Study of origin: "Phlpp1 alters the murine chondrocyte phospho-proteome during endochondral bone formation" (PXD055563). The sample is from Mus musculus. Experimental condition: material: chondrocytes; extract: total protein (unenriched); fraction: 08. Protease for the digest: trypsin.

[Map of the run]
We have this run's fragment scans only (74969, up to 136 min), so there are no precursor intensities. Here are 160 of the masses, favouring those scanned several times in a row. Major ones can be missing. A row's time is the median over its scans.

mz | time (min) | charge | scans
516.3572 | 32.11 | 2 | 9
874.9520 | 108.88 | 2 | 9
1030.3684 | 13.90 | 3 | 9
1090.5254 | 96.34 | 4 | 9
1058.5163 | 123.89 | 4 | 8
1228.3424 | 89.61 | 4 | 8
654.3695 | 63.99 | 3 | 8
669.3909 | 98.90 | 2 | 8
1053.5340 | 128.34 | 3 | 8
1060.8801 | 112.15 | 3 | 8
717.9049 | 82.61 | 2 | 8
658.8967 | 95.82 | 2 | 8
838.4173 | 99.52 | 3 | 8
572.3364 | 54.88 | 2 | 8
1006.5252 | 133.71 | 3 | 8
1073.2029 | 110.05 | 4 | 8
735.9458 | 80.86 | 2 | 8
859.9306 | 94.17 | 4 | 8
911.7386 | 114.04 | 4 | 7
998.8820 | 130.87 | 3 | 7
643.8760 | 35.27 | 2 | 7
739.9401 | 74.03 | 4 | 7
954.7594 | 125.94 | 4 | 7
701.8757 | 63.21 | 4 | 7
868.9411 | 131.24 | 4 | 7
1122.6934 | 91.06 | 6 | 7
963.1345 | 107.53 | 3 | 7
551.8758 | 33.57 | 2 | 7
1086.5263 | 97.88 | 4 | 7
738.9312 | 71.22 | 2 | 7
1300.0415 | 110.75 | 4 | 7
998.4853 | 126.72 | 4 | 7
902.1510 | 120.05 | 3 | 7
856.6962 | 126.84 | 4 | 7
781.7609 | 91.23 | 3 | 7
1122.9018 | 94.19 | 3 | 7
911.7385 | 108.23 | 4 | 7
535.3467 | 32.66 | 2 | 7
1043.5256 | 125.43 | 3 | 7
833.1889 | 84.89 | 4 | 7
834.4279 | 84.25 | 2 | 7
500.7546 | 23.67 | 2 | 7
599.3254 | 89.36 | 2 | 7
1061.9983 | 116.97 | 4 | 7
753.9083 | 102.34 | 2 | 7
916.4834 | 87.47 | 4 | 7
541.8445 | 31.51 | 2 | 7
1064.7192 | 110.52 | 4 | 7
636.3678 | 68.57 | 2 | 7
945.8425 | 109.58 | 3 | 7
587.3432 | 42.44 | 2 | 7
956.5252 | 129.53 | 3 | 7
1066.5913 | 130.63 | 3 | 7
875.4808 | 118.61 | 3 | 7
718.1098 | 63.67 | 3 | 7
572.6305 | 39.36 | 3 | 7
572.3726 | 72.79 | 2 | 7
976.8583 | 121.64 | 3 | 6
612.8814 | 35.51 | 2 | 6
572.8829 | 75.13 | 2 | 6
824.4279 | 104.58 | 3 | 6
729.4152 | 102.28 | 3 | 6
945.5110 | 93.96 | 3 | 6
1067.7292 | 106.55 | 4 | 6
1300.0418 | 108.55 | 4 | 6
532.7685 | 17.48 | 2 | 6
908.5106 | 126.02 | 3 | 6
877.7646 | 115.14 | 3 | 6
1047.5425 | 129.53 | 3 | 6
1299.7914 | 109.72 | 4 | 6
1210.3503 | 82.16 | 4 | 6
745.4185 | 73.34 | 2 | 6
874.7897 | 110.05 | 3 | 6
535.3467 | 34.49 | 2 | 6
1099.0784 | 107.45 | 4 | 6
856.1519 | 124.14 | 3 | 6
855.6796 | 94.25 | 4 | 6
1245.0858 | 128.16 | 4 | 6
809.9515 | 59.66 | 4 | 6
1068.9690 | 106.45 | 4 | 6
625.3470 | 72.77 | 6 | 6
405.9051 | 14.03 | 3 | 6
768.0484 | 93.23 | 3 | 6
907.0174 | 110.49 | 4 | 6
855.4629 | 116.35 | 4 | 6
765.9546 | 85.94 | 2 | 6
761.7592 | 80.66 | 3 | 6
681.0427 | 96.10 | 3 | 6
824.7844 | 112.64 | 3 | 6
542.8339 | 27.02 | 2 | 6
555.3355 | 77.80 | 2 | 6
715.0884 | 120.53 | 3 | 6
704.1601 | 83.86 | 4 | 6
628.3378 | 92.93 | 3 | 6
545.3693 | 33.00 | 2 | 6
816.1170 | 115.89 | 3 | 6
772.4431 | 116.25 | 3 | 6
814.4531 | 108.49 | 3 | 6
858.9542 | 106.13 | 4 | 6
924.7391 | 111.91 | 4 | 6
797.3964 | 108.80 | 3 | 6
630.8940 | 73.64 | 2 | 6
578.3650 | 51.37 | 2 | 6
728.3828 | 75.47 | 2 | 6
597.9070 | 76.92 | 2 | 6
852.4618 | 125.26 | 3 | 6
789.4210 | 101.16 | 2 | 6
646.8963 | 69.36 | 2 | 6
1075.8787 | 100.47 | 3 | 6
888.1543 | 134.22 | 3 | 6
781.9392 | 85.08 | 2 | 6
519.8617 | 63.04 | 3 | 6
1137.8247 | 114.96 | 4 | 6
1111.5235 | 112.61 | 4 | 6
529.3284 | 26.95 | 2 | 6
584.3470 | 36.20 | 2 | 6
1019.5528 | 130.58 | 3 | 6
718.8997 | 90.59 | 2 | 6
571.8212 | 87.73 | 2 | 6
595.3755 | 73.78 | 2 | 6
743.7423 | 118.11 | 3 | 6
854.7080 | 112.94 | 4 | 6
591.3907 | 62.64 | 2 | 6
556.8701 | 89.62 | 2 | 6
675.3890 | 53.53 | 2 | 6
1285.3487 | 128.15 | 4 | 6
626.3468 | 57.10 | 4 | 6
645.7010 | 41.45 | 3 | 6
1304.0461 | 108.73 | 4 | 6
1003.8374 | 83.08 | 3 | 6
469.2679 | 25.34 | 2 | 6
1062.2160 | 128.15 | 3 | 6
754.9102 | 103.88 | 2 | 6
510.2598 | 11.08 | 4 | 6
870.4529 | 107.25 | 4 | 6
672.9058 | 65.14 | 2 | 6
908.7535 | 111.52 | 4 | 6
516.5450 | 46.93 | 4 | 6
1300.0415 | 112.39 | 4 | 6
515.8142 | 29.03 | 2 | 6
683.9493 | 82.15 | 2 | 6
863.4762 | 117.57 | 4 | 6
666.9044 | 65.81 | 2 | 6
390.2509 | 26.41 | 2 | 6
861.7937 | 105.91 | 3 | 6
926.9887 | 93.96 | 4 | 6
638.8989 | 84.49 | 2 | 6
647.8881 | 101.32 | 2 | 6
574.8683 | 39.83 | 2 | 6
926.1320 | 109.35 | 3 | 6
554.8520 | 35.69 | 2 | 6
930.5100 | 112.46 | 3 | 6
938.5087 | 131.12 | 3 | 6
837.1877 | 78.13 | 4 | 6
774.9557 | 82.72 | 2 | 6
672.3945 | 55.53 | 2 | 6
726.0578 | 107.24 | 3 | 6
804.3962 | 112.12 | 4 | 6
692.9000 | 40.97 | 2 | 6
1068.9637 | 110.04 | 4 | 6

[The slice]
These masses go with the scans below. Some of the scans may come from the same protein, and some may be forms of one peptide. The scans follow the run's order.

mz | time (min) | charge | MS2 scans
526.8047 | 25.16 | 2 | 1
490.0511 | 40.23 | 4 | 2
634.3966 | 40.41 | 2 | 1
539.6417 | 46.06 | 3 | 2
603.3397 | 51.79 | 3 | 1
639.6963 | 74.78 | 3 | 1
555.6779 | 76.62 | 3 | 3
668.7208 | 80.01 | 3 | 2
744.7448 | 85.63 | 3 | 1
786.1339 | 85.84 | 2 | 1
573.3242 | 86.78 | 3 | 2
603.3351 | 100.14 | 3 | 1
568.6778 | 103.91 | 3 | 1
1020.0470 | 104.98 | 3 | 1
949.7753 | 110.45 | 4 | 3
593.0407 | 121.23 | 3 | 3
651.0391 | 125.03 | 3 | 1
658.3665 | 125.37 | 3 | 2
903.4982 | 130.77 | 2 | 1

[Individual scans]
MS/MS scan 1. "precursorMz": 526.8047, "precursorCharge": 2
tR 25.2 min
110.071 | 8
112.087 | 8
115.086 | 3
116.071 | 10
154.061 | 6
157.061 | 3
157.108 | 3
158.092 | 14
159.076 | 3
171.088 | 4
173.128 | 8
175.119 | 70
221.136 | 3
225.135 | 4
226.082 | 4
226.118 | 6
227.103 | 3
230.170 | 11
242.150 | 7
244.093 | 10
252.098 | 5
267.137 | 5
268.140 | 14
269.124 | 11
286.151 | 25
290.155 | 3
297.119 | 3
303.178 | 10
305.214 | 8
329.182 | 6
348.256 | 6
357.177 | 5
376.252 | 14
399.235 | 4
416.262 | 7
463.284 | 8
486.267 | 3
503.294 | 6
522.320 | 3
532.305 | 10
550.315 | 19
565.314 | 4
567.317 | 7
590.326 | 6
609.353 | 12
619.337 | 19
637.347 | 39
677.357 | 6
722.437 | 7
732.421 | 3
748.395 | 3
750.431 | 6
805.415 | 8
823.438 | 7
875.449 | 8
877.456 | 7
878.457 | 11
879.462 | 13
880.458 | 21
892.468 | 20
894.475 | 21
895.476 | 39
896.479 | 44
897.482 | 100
Fragment assignments: 175.119 is y1 | 637.347 is b4 | 286.151 is y2-NH3 | 619.337 is b4-H2O | 550.315 is b3 | 376.252 is b1 | 158.092 is y1-NH3 | 609.353 is a4 | 532.305 is b3-H2O | 303.178 is y2 | 463.284 is b2 | 305.214 is whole tag | 112.087 is imm(R-NH3) | 416.262 is y3 | 722.437 is a5 | 750.431 is b5 | 503.294 is y4 | 329.182 is SIQ internal | 677.357 is y6 | 590.326 is y5 | 348.256 is a1 | 399.235 is y3-NH3 | 522.320 is a3 | 732.421 is b5-H2O | 157.108 is y1-H2O | 486.267 is y4-NH3
Plausible peptides:
  (+304.21)-ASSSIQR (0.85)
  (+304.21)-ASSSLQR (0.10)

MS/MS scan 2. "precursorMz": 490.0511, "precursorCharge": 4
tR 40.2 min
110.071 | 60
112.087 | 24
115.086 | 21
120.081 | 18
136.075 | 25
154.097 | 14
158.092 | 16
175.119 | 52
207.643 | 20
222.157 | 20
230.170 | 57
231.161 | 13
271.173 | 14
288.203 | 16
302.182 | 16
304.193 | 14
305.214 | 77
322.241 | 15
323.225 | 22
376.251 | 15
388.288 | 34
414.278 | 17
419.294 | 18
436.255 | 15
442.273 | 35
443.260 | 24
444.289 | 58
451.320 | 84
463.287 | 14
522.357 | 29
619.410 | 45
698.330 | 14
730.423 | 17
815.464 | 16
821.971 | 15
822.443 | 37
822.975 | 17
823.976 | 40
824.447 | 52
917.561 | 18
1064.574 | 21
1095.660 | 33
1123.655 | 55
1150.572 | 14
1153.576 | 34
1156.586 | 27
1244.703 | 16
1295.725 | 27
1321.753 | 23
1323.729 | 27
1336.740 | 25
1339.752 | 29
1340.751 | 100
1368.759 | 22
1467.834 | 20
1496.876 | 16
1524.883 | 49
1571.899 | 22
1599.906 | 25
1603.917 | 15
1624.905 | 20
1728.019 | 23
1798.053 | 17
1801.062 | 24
Fragment assignments: 451.320 is y1 | 305.214 is whole tag | 1123.655 is b7-NH3 | 619.410 is y3 | 522.357 is y2 | 443.260 is b5^2 | 112.087 is imm(R-NH3) | 1321.753 is b9-NH3 | 1496.876 is y11 | 271.173 is b2-NH3^2 | 231.161 is b1^2
Plausible peptides:
  (+304.21)-RPPTEVRPTPAK(+304.21) (0.90)

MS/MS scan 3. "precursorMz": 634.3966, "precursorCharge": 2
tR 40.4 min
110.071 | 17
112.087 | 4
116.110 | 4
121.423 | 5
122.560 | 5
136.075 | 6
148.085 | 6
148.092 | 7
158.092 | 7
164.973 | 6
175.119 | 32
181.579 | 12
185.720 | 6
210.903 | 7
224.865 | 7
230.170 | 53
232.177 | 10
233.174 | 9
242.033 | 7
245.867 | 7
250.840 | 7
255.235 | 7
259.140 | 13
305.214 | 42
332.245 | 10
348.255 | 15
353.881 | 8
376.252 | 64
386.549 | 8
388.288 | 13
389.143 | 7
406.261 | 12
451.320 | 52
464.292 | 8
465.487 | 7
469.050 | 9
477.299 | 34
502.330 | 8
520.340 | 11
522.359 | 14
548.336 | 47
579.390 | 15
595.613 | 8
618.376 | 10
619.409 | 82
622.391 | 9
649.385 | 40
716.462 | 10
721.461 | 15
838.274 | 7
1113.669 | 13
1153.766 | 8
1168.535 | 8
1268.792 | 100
Fragment assignments: 619.409 is y3 | 376.252 is b1 | 451.320 is y1 | 548.336 is b3 | 305.214 is whole tag | 649.385 is b4 | 477.299 is b2 | 348.255 is a1 | 522.359 is y2 | 520.340 is a3
Plausible peptides:
  (+304.21)-ATATPAK(+304.21) (0.98)

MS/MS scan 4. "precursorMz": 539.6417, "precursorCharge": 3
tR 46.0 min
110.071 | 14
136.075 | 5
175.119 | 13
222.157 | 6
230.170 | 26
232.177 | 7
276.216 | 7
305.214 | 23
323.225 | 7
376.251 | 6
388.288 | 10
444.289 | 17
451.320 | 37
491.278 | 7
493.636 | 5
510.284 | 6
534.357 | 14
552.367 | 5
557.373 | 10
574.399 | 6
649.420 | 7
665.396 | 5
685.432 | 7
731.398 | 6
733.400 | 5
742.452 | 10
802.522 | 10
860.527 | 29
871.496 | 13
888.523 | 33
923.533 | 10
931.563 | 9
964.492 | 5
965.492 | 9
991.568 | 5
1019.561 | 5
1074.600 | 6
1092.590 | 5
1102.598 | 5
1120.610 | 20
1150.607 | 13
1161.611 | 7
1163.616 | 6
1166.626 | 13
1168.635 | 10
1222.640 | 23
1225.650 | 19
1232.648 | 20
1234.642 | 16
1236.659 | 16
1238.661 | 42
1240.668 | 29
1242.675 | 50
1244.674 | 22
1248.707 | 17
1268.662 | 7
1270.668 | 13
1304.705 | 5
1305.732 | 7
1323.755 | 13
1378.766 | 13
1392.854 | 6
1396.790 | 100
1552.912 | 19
Fragment assignments: 451.320 is y1 | 888.523 is b5 | 860.527 is a5 | 305.214 is whole tag | 534.357 is y2-CH4SO | 871.496 is b5-NH3 | 557.373 is b2-NH3 | 742.452 is b4-NH3 | 685.432 is b3-NH3 | 510.284 is b6^2 | 574.399 is b2 | 1019.561 is b6 | 1102.598 is b7-CH4SO | 991.568 is a6 | 665.396 is y3-CH4SO
Plausible peptides:
  (+304.21)-RLQGEMM(+15.99)K(+304.21) (0.90)

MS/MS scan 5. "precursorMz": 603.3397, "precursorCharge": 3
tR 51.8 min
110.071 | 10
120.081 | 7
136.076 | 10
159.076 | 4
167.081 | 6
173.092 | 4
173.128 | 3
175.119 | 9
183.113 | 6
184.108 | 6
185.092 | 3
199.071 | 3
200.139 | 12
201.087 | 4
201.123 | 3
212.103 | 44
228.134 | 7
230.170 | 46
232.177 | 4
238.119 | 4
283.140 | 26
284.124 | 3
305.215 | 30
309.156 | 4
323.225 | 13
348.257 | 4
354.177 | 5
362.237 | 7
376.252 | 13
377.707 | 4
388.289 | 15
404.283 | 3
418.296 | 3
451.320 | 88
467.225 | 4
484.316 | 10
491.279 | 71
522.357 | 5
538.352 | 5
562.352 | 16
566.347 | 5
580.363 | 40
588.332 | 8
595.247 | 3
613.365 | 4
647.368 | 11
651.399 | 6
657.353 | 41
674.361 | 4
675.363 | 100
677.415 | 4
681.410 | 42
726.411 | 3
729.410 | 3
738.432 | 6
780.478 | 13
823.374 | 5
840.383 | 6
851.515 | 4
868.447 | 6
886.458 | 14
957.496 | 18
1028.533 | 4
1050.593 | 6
Fragment assignments: 675.363 is b4 | 451.320 is y1 | 491.279 is b2 | 212.103 is PN internal | 681.410 is y3 | 657.353 is b4-H2O | 580.363 is y2 | 305.215 is whole tag | 283.140 is PNA internal | 957.496 is b7 | 562.352 is y2-H2O | 886.458 is b6 | 376.252 is b1 | 780.478 is y4 | 647.368 is a4 | 588.332 is b3 | 184.108 is PN-CO internal | 868.447 is b6-H2O | 183.113 is VT-H2O internal | 167.081 is PS-H2O internal | 354.177 is PNAA internal | 467.225 is PSPNA internal | 348.257 is a1 | 1028.533 is b8 | 851.515 is y5 | 185.092 is PS internal | 201.123 is VT internal | 173.128 is VT-CO internal
Plausible peptides:
  (+304.21)-ADPSPNAAVTEK(+304.21) (0.99)

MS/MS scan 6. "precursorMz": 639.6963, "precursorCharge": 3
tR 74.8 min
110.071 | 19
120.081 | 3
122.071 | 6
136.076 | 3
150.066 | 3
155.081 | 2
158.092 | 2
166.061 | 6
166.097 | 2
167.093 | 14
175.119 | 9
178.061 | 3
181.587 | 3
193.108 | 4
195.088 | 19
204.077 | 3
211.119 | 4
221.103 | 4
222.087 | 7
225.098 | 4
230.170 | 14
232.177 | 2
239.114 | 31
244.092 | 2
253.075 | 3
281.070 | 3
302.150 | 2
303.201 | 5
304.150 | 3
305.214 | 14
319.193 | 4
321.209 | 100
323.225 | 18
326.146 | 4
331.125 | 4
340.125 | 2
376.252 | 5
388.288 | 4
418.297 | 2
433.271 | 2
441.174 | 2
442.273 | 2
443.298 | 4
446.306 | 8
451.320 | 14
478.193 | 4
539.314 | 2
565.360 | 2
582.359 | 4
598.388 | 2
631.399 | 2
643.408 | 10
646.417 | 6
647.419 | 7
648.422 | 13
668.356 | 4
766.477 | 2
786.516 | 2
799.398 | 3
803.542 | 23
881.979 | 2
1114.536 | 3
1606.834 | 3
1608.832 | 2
Fragment assignments: 803.542 is y4 | 305.214 is whole tag | 175.119 is y1 | 376.252 is b1 | 668.356 is b3 | 136.076 is imm(Y) | 799.398 is b4 | 1114.536 is b7 | 539.314 is b2 | 158.092 is y1-NH3 | 786.516 is y4-NH3
Plausible peptides:
  (+304.21)-AYEMLSDPVK(+304.21)R (0.90)

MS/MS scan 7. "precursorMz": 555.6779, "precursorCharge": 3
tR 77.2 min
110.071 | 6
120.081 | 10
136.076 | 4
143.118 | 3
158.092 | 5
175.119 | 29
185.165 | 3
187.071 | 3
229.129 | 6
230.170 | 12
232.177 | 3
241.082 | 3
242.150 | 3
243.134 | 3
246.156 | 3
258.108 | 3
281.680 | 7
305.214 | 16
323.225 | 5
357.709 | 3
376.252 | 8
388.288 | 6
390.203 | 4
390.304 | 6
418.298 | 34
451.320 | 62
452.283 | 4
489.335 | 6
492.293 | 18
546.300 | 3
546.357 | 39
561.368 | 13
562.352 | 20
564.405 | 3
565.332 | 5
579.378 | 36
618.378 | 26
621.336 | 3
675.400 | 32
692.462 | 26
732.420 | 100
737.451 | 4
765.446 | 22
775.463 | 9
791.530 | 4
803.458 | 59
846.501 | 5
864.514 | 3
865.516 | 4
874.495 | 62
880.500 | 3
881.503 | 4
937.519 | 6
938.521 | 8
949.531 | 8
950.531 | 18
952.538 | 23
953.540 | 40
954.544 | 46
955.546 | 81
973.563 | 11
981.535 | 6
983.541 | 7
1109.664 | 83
Fragment assignments: 732.420 is b4 | 955.546 is b7-H2O | 874.495 is b6 | 451.320 is y1 | 803.458 is b5 | 546.357 is b2 | 579.378 is y2 | 418.298 is b1 | 675.400 is b3 | 692.462 is y3 | 562.352 is y2-NH3 | 305.214 is whole tag | 561.368 is y2-H2O | 973.563 is b7 | 775.463 is a5 | 281.680 is y2-NH3^2 | 390.304 is a1 | 846.501 is a6 | 791.530 is y4 | 187.071 is EG internal | 242.150 is LQ internal | 258.108 is QE internal
Plausible peptides:
  (+304.21)-IQEGAAVLQK(+304.21) (0.99)
Probably co-isolated: (+304.21)-ALEFVAR (2+, m/z 555.34): 175.119 is y1 | 246.156 is y2 | 489.335 is b2 | 492.293 is y4 | 618.378 is b3 | 621.336 is y5 | 765.446 is b4 | 864.514 is b5

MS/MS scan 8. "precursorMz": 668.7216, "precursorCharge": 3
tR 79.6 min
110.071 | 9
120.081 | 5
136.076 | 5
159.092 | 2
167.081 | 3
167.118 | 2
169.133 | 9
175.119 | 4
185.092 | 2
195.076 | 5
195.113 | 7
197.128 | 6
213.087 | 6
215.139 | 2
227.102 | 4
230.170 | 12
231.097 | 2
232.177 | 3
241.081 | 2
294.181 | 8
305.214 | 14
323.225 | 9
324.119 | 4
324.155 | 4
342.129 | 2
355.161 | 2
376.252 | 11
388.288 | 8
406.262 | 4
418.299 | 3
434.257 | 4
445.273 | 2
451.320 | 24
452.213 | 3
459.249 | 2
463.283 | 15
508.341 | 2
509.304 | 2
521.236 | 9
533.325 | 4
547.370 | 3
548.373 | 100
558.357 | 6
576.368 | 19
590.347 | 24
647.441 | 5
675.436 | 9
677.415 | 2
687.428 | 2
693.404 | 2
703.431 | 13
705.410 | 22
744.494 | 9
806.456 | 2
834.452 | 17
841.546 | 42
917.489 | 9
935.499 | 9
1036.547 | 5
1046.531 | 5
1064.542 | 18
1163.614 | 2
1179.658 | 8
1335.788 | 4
Fragment assignments: 548.373 is y2 | 841.546 is y5 | 451.320 is y1 | 705.410 is b4 | 576.368 is b3 | 1064.542 is b7 | 834.452 is b5 | 463.283 is b2 | 305.214 is whole tag | 376.252 is b1 | 917.489 is b6-H2O | 744.494 is y4 | 169.133 is VP-CO internal | 935.499 is b6 | 294.181 is VPP internal | 195.113 is PP internal | 197.128 is VP internal | 213.087 is ET-H2O internal | 558.357 is b3-H2O | 1046.531 is b7-H2O | 647.441 is y3 | 1036.547 is a7 | 1163.614 is b8 | 677.415 is a4 | 445.273 is b2-H2O | 167.118 is PP-CO internal | 231.097 is ET internal | 806.456 is a5
Plausible peptides:
  (+304.21)-ASIEETEVPPVPK(+304.21) (0.99)

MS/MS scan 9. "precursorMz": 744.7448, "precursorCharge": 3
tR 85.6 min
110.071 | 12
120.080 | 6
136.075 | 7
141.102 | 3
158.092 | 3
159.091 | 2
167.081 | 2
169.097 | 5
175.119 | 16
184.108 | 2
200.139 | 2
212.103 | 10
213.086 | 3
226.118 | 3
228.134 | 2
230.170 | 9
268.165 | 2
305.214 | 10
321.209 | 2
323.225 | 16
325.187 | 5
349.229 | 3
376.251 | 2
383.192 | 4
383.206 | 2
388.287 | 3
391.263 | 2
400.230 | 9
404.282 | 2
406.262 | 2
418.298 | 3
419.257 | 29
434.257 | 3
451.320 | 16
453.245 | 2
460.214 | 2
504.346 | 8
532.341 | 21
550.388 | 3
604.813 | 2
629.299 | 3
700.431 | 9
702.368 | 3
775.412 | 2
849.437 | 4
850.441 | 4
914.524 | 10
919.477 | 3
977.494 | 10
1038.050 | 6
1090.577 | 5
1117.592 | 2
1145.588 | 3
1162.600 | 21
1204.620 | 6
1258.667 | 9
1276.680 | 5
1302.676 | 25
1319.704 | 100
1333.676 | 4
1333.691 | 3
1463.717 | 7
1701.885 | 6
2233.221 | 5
Fragment assignments: 419.257 is b1 | 532.341 is b2 | 175.119 is y1 | 977.494 is y7-NH3 | 305.214 is whole tag | 914.524 is b6 | 400.230 is y3 | 700.431 is b4 | 504.346 is a2 | 136.075 is imm(Y) | 120.080 is imm(F) | 1204.620 is y9-NH3 | 325.187 is PNL internal | 1090.577 is y8-NH3 | 849.437 is y6-NH3 | 383.192 is PAVD internal | 702.368 is y5-NH3 | 158.092 is y1-NH3 | 453.245 is PNLQ internal | 268.165 is PAV internal | 391.263 is a1 | 383.206 is y3-NH3
Plausible peptides:
  (+304.21)-NIPAVDPNLQFYRPQR (0.90)

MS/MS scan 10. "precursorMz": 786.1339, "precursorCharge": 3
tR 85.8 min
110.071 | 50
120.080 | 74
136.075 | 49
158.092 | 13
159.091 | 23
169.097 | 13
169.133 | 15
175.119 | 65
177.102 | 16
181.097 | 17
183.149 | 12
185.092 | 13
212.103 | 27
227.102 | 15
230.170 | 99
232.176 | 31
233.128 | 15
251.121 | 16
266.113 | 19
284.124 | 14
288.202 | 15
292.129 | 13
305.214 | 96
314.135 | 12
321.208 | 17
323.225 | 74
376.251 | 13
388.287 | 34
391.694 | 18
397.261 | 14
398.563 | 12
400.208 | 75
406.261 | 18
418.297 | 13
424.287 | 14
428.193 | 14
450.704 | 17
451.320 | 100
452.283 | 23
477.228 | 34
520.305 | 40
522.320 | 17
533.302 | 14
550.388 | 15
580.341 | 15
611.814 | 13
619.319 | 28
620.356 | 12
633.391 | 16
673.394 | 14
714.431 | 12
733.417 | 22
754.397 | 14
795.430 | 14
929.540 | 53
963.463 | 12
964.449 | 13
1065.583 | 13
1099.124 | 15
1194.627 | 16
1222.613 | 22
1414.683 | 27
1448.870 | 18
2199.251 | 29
Fragment assignments: 305.214 is whole tag | 120.080 is imm(F) | 175.119 is y1 | 929.540 is y9 | 452.283 is b1 | 733.417 is y7 | 1448.870 is y11 | 288.202 is y2 | 580.341 is b2 | 795.430 is b4 | 533.302 is y5 | 424.287 is a1 | 158.092 is y1-NH3 | 714.431 is b7^2
Plausible peptides:
  (+304.21)-FQSQISK(+304.21)PVSLSASLR (0.99)

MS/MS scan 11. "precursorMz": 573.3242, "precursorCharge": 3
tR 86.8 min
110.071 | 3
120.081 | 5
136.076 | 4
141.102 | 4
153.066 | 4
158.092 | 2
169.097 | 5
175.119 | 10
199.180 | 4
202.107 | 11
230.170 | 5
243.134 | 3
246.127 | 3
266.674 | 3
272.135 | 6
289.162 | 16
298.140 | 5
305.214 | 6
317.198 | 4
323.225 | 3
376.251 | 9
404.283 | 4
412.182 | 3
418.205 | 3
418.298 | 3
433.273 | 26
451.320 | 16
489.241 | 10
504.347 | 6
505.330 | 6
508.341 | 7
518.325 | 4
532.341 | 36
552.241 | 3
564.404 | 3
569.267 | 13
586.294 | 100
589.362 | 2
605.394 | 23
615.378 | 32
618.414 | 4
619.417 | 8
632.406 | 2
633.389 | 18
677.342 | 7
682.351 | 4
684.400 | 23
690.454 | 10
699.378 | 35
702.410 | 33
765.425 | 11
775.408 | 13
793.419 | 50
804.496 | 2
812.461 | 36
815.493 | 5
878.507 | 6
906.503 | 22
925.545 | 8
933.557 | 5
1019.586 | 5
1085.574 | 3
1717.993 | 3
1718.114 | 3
Fragment assignments: 586.294 is y5 | 793.419 is b5 | 532.341 is b3 | 812.461 is y7 | 699.378 is y6 | 615.378 is b4-H2O | 433.273 is b2 | 605.394 is a4 | 906.503 is b6 | 633.389 is b4 | 289.162 is y2 | 569.267 is y5-NH3 | 775.408 is b5-H2O | 765.425 is a5 | 489.241 is y4 | 175.119 is y1 | 376.251 is b1 | 925.545 is y8 | 305.214 is whole tag | 878.507 is a6 | 504.347 is a3 | 272.135 is y2-NH3 | 298.140 is PAE internal | 169.097 is PA internal | 1019.586 is b7 | 682.351 is y6-NH3 | 141.102 is PA-CO internal | 412.182 is PAEN internal | 418.205 is y3 | 1085.574 is y9 | 158.092 is y1-NH3
Plausible peptides:
  (+304.21)-AGVTC(+57.02)IILPAENR (0.99)

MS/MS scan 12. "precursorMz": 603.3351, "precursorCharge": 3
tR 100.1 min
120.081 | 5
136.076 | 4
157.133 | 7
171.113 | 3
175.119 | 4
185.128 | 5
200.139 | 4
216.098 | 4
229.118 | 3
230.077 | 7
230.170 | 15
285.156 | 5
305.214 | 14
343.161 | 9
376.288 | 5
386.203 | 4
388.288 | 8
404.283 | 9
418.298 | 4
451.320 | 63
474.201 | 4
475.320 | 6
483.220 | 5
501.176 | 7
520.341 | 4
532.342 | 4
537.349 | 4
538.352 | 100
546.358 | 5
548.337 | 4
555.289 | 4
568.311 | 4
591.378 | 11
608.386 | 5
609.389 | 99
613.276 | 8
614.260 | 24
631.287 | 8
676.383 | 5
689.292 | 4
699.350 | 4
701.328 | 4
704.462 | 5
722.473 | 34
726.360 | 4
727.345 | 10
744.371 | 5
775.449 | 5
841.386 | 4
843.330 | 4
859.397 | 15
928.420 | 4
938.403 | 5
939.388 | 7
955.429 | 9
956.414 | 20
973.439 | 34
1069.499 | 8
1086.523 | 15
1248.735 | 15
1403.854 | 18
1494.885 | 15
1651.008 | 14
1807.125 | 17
Fragment assignments: 538.352 is y2 | 609.389 is y3 | 451.320 is y1 | 973.439 is b10 | 722.473 is y4 | 614.260 is b7-NH3 | 956.414 is b10-NH3 | 1086.523 is b11 | 859.397 is b9 | 305.214 is whole tag | 591.378 is y3-H2O | 727.345 is b8-NH3 | 343.161 is LDN internal | 955.429 is b10-H2O | 613.276 is b7-H2O | 1069.499 is b11-NH3 | 631.287 is b7 | 157.133 is LA-CO internal | 230.077 is DN internal | 744.371 is b8 | 704.462 is y4-H2O | 185.128 is LA internal | 483.220 is b6-NH3 | 285.156 is b3 | 216.098 is NT internal | 474.201 is MLDN internal | 726.360 is b8-H2O | 386.203 is b4 | 841.386 is b9-H2O | 520.341 is y2-H2O | 171.113 is b2 | 229.118 is LD internal
Plausible peptides:
  IGNTGGMLDNILASK(+304.21) (0.99)

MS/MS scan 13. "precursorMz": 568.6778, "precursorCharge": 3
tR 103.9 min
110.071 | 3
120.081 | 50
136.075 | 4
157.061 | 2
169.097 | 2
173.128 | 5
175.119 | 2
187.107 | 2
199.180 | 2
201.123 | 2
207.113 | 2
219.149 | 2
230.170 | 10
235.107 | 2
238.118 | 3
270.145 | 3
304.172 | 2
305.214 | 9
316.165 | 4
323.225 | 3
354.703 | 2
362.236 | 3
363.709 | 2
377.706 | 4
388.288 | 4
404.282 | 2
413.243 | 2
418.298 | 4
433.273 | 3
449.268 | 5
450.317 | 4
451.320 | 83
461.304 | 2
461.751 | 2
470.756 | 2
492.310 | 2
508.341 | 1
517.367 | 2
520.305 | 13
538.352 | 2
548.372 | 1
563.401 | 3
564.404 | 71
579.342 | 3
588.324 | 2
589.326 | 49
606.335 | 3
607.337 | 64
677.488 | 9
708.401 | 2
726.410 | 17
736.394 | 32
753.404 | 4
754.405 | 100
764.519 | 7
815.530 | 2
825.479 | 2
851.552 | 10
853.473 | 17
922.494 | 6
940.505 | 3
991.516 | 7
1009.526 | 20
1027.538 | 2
Fragment assignments: 754.405 is b5 | 451.320 is y1 | 564.404 is y2 | 607.337 is b4 | 120.081 is imm(F) | 589.326 is b4-H2O | 736.394 is b5-H2O | 1009.526 is b8-H2O | 853.473 is b6 | 726.410 is a5 | 520.305 is b3 | 851.552 is y5 | 677.488 is y3 | 305.214 is whole tag | 764.519 is y4 | 922.494 is b7-H2O | 449.268 is b2 | 173.128 is SL-CO internal | 579.342 is a4 | 940.505 is b7 | 362.236 is b1 | 1027.538 is b8 | 492.310 is a3 | 201.123 is SL internal | 825.479 is a6 | 187.107 is VS internal | 169.097 is VS-H2O internal | 207.113 is SF-CO internal | 235.107 is SF internal
Plausible peptides:
  (+304.21)-GSASFVSSLLK(+304.21) (0.99)

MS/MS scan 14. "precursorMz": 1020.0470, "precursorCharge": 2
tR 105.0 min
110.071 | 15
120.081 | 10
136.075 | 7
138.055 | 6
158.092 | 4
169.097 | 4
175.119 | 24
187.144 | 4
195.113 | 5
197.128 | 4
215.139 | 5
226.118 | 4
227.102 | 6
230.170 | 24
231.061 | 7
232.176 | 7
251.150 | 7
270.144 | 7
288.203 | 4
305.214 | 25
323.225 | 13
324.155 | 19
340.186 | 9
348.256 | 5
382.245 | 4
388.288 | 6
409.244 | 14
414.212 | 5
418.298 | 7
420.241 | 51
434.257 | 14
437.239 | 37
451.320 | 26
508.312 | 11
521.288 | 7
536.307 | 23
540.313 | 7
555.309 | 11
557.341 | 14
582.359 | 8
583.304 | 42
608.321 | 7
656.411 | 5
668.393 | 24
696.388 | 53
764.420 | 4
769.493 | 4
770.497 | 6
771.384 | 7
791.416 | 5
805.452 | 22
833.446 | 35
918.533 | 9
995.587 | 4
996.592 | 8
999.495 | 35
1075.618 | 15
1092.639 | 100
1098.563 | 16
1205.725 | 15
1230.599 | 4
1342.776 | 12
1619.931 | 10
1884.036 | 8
Fragment assignments: 999.495 is b6 | 451.320 is y1 | 305.214 is whole tag | 1098.563 is b7 | 434.257 is b1 | 582.359 is y2 | 136.075 is imm(Y) | 608.321 is b3 | 521.288 is b2 | 771.384 is b4
Plausible peptides:
  (+304.21)-ESSYLDVMQVMK(+304.21) at M+1 (0.90)

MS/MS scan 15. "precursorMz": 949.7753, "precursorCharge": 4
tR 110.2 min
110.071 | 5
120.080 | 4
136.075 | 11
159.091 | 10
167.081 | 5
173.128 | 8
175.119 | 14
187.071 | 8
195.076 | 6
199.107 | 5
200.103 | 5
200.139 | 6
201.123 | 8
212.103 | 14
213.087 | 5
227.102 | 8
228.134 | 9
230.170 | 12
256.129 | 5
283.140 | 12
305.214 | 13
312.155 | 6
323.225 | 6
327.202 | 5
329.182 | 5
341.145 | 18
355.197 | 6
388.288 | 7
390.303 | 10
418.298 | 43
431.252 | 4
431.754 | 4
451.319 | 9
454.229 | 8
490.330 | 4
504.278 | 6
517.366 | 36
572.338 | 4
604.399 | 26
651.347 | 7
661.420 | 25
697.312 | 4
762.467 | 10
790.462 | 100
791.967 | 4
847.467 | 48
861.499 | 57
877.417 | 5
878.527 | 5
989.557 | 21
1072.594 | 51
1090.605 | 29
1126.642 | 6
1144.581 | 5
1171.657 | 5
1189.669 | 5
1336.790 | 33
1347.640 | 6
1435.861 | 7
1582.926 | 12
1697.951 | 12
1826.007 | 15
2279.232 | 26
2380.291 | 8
Fragment assignments: 790.462 is b5 | 861.499 is b6 | 1072.594 is b8-H2O | 847.467 is y7 | 418.298 is b1 | 517.366 is b2 | 1336.790 is y9 | 1090.605 is b8 | 604.399 is b3 | 2279.232 is y17 | 661.420 is b4 | 989.557 is b7 | 341.145 is PEN internal | 1826.007 is y13 | 175.119 is y1 | 305.214 is whole tag | 1582.926 is y11 | 1697.951 is y12 | 390.303 is a1 | 762.467 is a5 | 228.134 is VQ internal | 2380.291 is y18 | 227.102 is PE internal | 173.128 is TV-CO internal | 187.071 is GE internal | 454.229 is PENL internal | 201.123 is TV internal | 1435.861 is y10 | 651.347 is y5 | 200.139 is VQ-CO internal | 504.278 is y4 | 1171.657 is b9-H2O | 1189.669 is b9 | 200.103 is AQ internal | 327.202 is VQV internal | 199.107 is TP internal | 329.182 is QTV internal | 120.080 is imm(F) | 490.330 is GK(+304.21) internal | 697.312 is PENLQD internal | 791.967 is y11^2
Plausible peptides:
  (+304.21)-IVSGEAQTVQVTPENLQDFVGK(+304.21)PVFTVER (0.99)

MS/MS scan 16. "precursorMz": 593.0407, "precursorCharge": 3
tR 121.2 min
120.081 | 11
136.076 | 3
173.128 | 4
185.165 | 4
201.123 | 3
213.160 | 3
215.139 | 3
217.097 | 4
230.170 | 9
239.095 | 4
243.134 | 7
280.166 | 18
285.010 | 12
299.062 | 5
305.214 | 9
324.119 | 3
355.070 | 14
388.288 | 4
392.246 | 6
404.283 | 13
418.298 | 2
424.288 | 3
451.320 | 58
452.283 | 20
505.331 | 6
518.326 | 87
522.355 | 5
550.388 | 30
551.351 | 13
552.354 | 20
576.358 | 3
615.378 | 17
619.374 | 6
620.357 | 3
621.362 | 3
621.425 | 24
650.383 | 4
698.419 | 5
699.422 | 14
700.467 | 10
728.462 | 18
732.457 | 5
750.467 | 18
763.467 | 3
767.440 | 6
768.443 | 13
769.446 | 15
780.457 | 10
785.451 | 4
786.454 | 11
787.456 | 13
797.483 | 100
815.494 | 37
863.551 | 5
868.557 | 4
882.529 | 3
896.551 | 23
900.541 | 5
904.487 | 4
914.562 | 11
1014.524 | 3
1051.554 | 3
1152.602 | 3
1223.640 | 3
Fragment assignments: 797.483 is b5-H2O | 518.326 is b2 | 451.320 is y1 | 815.494 is b5 | 550.388 is y2 | 621.425 is y3 | 896.551 is b6-H2O | 750.467 is y4 | 728.462 is b4 | 615.378 is b3 | 404.283 is b1 | 914.562 is b6 | 700.467 is a4 | 305.214 is whole tag | 243.134 is LE internal | 863.551 is y5 | 732.457 is y4-H2O | 173.128 is LS-CO internal | 185.165 is VL-CO internal | 213.160 is VL internal | 201.123 is LS internal | 215.139 is LE-CO internal
Plausible peptides:
  (+304.21)-VNPLSVLEAVK(+304.21) (0.99)

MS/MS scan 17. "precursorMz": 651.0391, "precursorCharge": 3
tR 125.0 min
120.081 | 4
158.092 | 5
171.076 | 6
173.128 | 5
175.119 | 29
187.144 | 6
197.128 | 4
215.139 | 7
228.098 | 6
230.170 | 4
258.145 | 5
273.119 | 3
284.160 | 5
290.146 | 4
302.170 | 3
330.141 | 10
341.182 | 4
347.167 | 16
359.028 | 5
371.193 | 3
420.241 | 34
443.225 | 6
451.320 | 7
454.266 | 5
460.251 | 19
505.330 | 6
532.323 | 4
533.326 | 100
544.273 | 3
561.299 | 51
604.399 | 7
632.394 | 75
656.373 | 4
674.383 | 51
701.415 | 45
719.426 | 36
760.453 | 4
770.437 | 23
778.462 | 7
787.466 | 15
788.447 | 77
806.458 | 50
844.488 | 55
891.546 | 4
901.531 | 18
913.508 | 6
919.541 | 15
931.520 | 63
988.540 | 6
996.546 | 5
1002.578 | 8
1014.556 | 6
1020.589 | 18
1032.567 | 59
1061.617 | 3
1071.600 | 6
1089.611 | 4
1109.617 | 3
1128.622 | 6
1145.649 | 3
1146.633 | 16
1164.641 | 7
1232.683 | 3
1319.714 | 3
Fragment assignments: 533.326 is b2 | 788.447 is b5-H2O | 632.394 is b3 | 931.520 is y9 | 1032.567 is y10 | 844.488 is y8 | 674.383 is y6 | 561.299 is y5 | 806.458 is b5 | 701.415 is b4-H2O | 719.426 is b4 | 420.241 is b1 | 175.119 is y1 | 770.437 is y7-NH3 | 460.251 is y4 | 901.531 is b6-H2O | 1020.589 is b7 | 347.167 is y3 | 1146.633 is b9-H2O | 787.466 is y7 | 919.541 is b6 | 330.141 is y3-NH3 | 1002.578 is b7-H2O | 778.462 is a5 | 604.399 is a3 | 215.139 is LT internal | 1164.641 is b9 | 505.330 is a2 | 913.508 is y9-H2O | 1014.556 is y10-H2O | 1128.622 is y11-NH3 | 443.225 is y4-NH3 | 187.144 is LT-CO internal | 284.160 is SLT-H2O internal | 158.092 is y1-NH3 | 258.145 is SGL internal | 1089.611 is b8-H2O | 197.128 is LT-H2O internal | 656.373 is y6-H2O | 290.146 is y2 | 891.546 is a6 | 1145.649 is y11 | 1232.683 is y12 | 544.273 is y5-NH3 | 302.170 is SLT internal | 1319.714 is y13 | 273.119 is y2-NH3
Plausible peptides:
  (+304.21)-DLVSSLTSGLLTIGDR (0.99)

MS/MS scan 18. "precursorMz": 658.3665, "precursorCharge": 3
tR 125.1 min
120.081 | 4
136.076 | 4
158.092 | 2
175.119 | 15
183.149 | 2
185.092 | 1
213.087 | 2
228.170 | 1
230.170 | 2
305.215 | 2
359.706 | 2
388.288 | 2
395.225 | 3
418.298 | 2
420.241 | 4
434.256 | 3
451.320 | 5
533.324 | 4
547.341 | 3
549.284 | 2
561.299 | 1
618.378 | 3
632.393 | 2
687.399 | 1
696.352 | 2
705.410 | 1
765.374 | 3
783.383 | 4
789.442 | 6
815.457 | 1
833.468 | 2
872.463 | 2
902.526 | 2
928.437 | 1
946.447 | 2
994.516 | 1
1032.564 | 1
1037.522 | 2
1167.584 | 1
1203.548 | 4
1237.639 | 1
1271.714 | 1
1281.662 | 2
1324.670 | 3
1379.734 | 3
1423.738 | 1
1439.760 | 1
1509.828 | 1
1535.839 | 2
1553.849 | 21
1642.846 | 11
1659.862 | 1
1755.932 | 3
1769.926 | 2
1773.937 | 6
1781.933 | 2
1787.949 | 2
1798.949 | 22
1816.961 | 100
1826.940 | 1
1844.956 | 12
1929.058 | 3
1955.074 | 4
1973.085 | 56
Fragment assignments: none made
Plausible peptides: no reliable match

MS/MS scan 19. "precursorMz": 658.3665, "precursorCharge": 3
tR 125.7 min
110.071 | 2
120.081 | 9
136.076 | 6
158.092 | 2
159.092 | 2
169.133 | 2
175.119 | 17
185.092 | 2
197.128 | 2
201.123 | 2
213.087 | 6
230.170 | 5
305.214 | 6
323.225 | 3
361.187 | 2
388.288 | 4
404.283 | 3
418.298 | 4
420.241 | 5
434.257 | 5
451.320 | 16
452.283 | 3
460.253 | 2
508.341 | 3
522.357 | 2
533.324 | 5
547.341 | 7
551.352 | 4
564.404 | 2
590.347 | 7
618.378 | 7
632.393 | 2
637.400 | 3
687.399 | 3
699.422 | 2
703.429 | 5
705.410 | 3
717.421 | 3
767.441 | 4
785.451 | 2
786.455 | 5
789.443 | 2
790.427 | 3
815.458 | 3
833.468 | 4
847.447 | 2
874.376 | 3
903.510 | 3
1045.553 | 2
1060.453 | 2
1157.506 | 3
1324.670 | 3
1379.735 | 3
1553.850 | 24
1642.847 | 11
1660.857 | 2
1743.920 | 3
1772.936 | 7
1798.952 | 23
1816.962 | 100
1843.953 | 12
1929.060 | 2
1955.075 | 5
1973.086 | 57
Fragment assignments: 1973.086 is parent | 1553.850 is y15 | 175.119 is y1 | 305.214 is whole tag | 533.324 is b2 | 420.241 is b1 | 1324.670 is y13-NH3 | 632.393 is b3 | 158.092 is y1-NH3
Plausible peptides:
  (+304.21)-DLVSSLTSGLLTIGDR with a sodium ion in place of a proton (+21.982 Da); the site is not settled (0.25)
  none of these (0.75)

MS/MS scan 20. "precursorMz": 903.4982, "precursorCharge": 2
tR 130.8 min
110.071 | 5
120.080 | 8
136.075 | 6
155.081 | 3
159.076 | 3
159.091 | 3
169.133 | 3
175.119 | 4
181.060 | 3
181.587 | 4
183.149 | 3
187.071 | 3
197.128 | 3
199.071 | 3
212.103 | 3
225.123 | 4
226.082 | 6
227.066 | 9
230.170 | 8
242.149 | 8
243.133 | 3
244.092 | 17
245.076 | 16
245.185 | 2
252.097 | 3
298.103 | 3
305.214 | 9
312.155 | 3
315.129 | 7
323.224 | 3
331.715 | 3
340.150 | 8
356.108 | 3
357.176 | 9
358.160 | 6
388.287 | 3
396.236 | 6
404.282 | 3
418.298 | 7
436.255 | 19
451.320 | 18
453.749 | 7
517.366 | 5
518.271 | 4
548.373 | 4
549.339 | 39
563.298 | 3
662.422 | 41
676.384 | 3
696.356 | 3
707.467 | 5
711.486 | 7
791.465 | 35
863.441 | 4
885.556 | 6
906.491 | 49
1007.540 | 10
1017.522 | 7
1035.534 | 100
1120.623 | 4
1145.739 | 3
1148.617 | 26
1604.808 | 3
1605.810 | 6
Fragment assignments: 1035.534 is b6 | 906.491 is b5 | 662.422 is b3 | 549.339 is b2 | 791.465 is b4 | 1148.617 is b7 | 436.255 is b1 | 244.092 is QD internal | 245.076 is ED internal | 1007.540 is a6 | 227.066 is ED-H2O internal | 357.176 is LQD internal | 305.214 is whole tag | 242.149 is LQ internal | 340.150 is LED-H2O internal | 315.129 is QDA internal | 1017.522 is b6-H2O | 358.160 is LED internal | 225.123 is LE-H2O internal | 1120.623 is a7 | 243.133 is LE internal | 187.071 is DA internal | 159.076 is DA-CO internal | 245.185 is y2
Plausible peptides:
  (+304.21)-MLLEDELQDAVLL (0.99)

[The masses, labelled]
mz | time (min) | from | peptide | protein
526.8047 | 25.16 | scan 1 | (+304.21)-ASSSIQR | Alg10b (or a close relative)
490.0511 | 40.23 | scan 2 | (+304.21)-RPPTEVRPTPAK(+304.21) | Nom1
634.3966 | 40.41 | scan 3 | (+304.21)-ATATPAK(+304.21) | Nom1
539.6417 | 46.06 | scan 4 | (+304.21)-RLQGEMM(+15.99)K(+304.21) | Vapa
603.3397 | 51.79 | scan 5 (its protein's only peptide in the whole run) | (+304.21)-ADPSPNAAVTEK(+304.21) | Mboat2 (rests on one peptide)
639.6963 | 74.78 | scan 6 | (+304.21)-AYEMLSDPVK(+304.21)R | Dnajc2
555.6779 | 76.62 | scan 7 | (+304.21)-IQEGAAVLQK(+304.21) | Arf4
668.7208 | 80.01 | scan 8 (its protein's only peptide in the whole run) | (+304.21)-ASIEETEVPPVPK(+304.21) | Rrp8 (rests on one peptide)
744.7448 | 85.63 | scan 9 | (+304.21)-NIPAVDPNLQFYRPQR | B4galnt3
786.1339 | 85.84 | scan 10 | (+304.21)-FQSQISK(+304.21)PVSLSASLR | B4galnt3
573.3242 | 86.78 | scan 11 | (+304.21)-AGVTC(+57.02)IILPAENR | Lonp1
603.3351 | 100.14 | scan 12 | IGNTGGMLDNILASK(+304.21) | Acly
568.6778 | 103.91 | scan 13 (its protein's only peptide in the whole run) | (+304.21)-GSASFVSSLLK(+304.21) | Cdkn2aip (rests on one peptide)
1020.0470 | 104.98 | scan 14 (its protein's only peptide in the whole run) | (+304.21)-ESSYLDVMQVMK(+304.21) at M+1 | Itprip (rests on one peptide)
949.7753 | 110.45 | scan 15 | (+304.21)-IVSGEAQTVQVTPENLQDFVGK(+304.21)PVFTVER | Lonp1
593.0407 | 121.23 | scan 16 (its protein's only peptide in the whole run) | (+304.21)-VNPLSVLEAVK(+304.21) | Prxl2a (rests on one peptide)
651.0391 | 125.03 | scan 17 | (+304.21)-DLVSSLTSGLLTIGDR | Acly
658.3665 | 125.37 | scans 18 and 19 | (+304.21)-DLVSSLTSGLLTIGDR with a sodium ion in place of a proton (+21.982 Da); the site is not settled (only a guess) | Acly, if the peptide is right
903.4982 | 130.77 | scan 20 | (+304.21)-MLLEDELQDAVLL | Arf4

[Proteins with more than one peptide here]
- Scans 2 and 3: 2 peptides of Nucleolar MIF4G domain-containing protein 1 (Nom1, Q3UFM5). These scans cover residues 123-141 of its 854 residues.
- Scans 7 and 20: 2 peptides of ADP-ribosylation factor 4 (Arf4, P61750). These scans cover residues 100-122 of its 180 residues.
- Scans 9 and 10: 2 peptides of Beta-1,4-N-acetylgalactosaminyltransferase 3 (B4galnt3, Q6L8S8). These scans cover residues 72-87 and 227-242 of its 986 residues.
- Scans 11 and 15: 2 peptides of Lon protease homolog, mitochondrial (Lonp1, Q8CGK3). These scans cover residues 716-744 and 894-906 of its 949 residues.
- Scans 12 and 17: 2 peptides of ATP-citrate synthase (Acly, Q91V92). These scans cover residues 626-640 and 909-924 of its 1091 residues. Scan 19 may belong here too.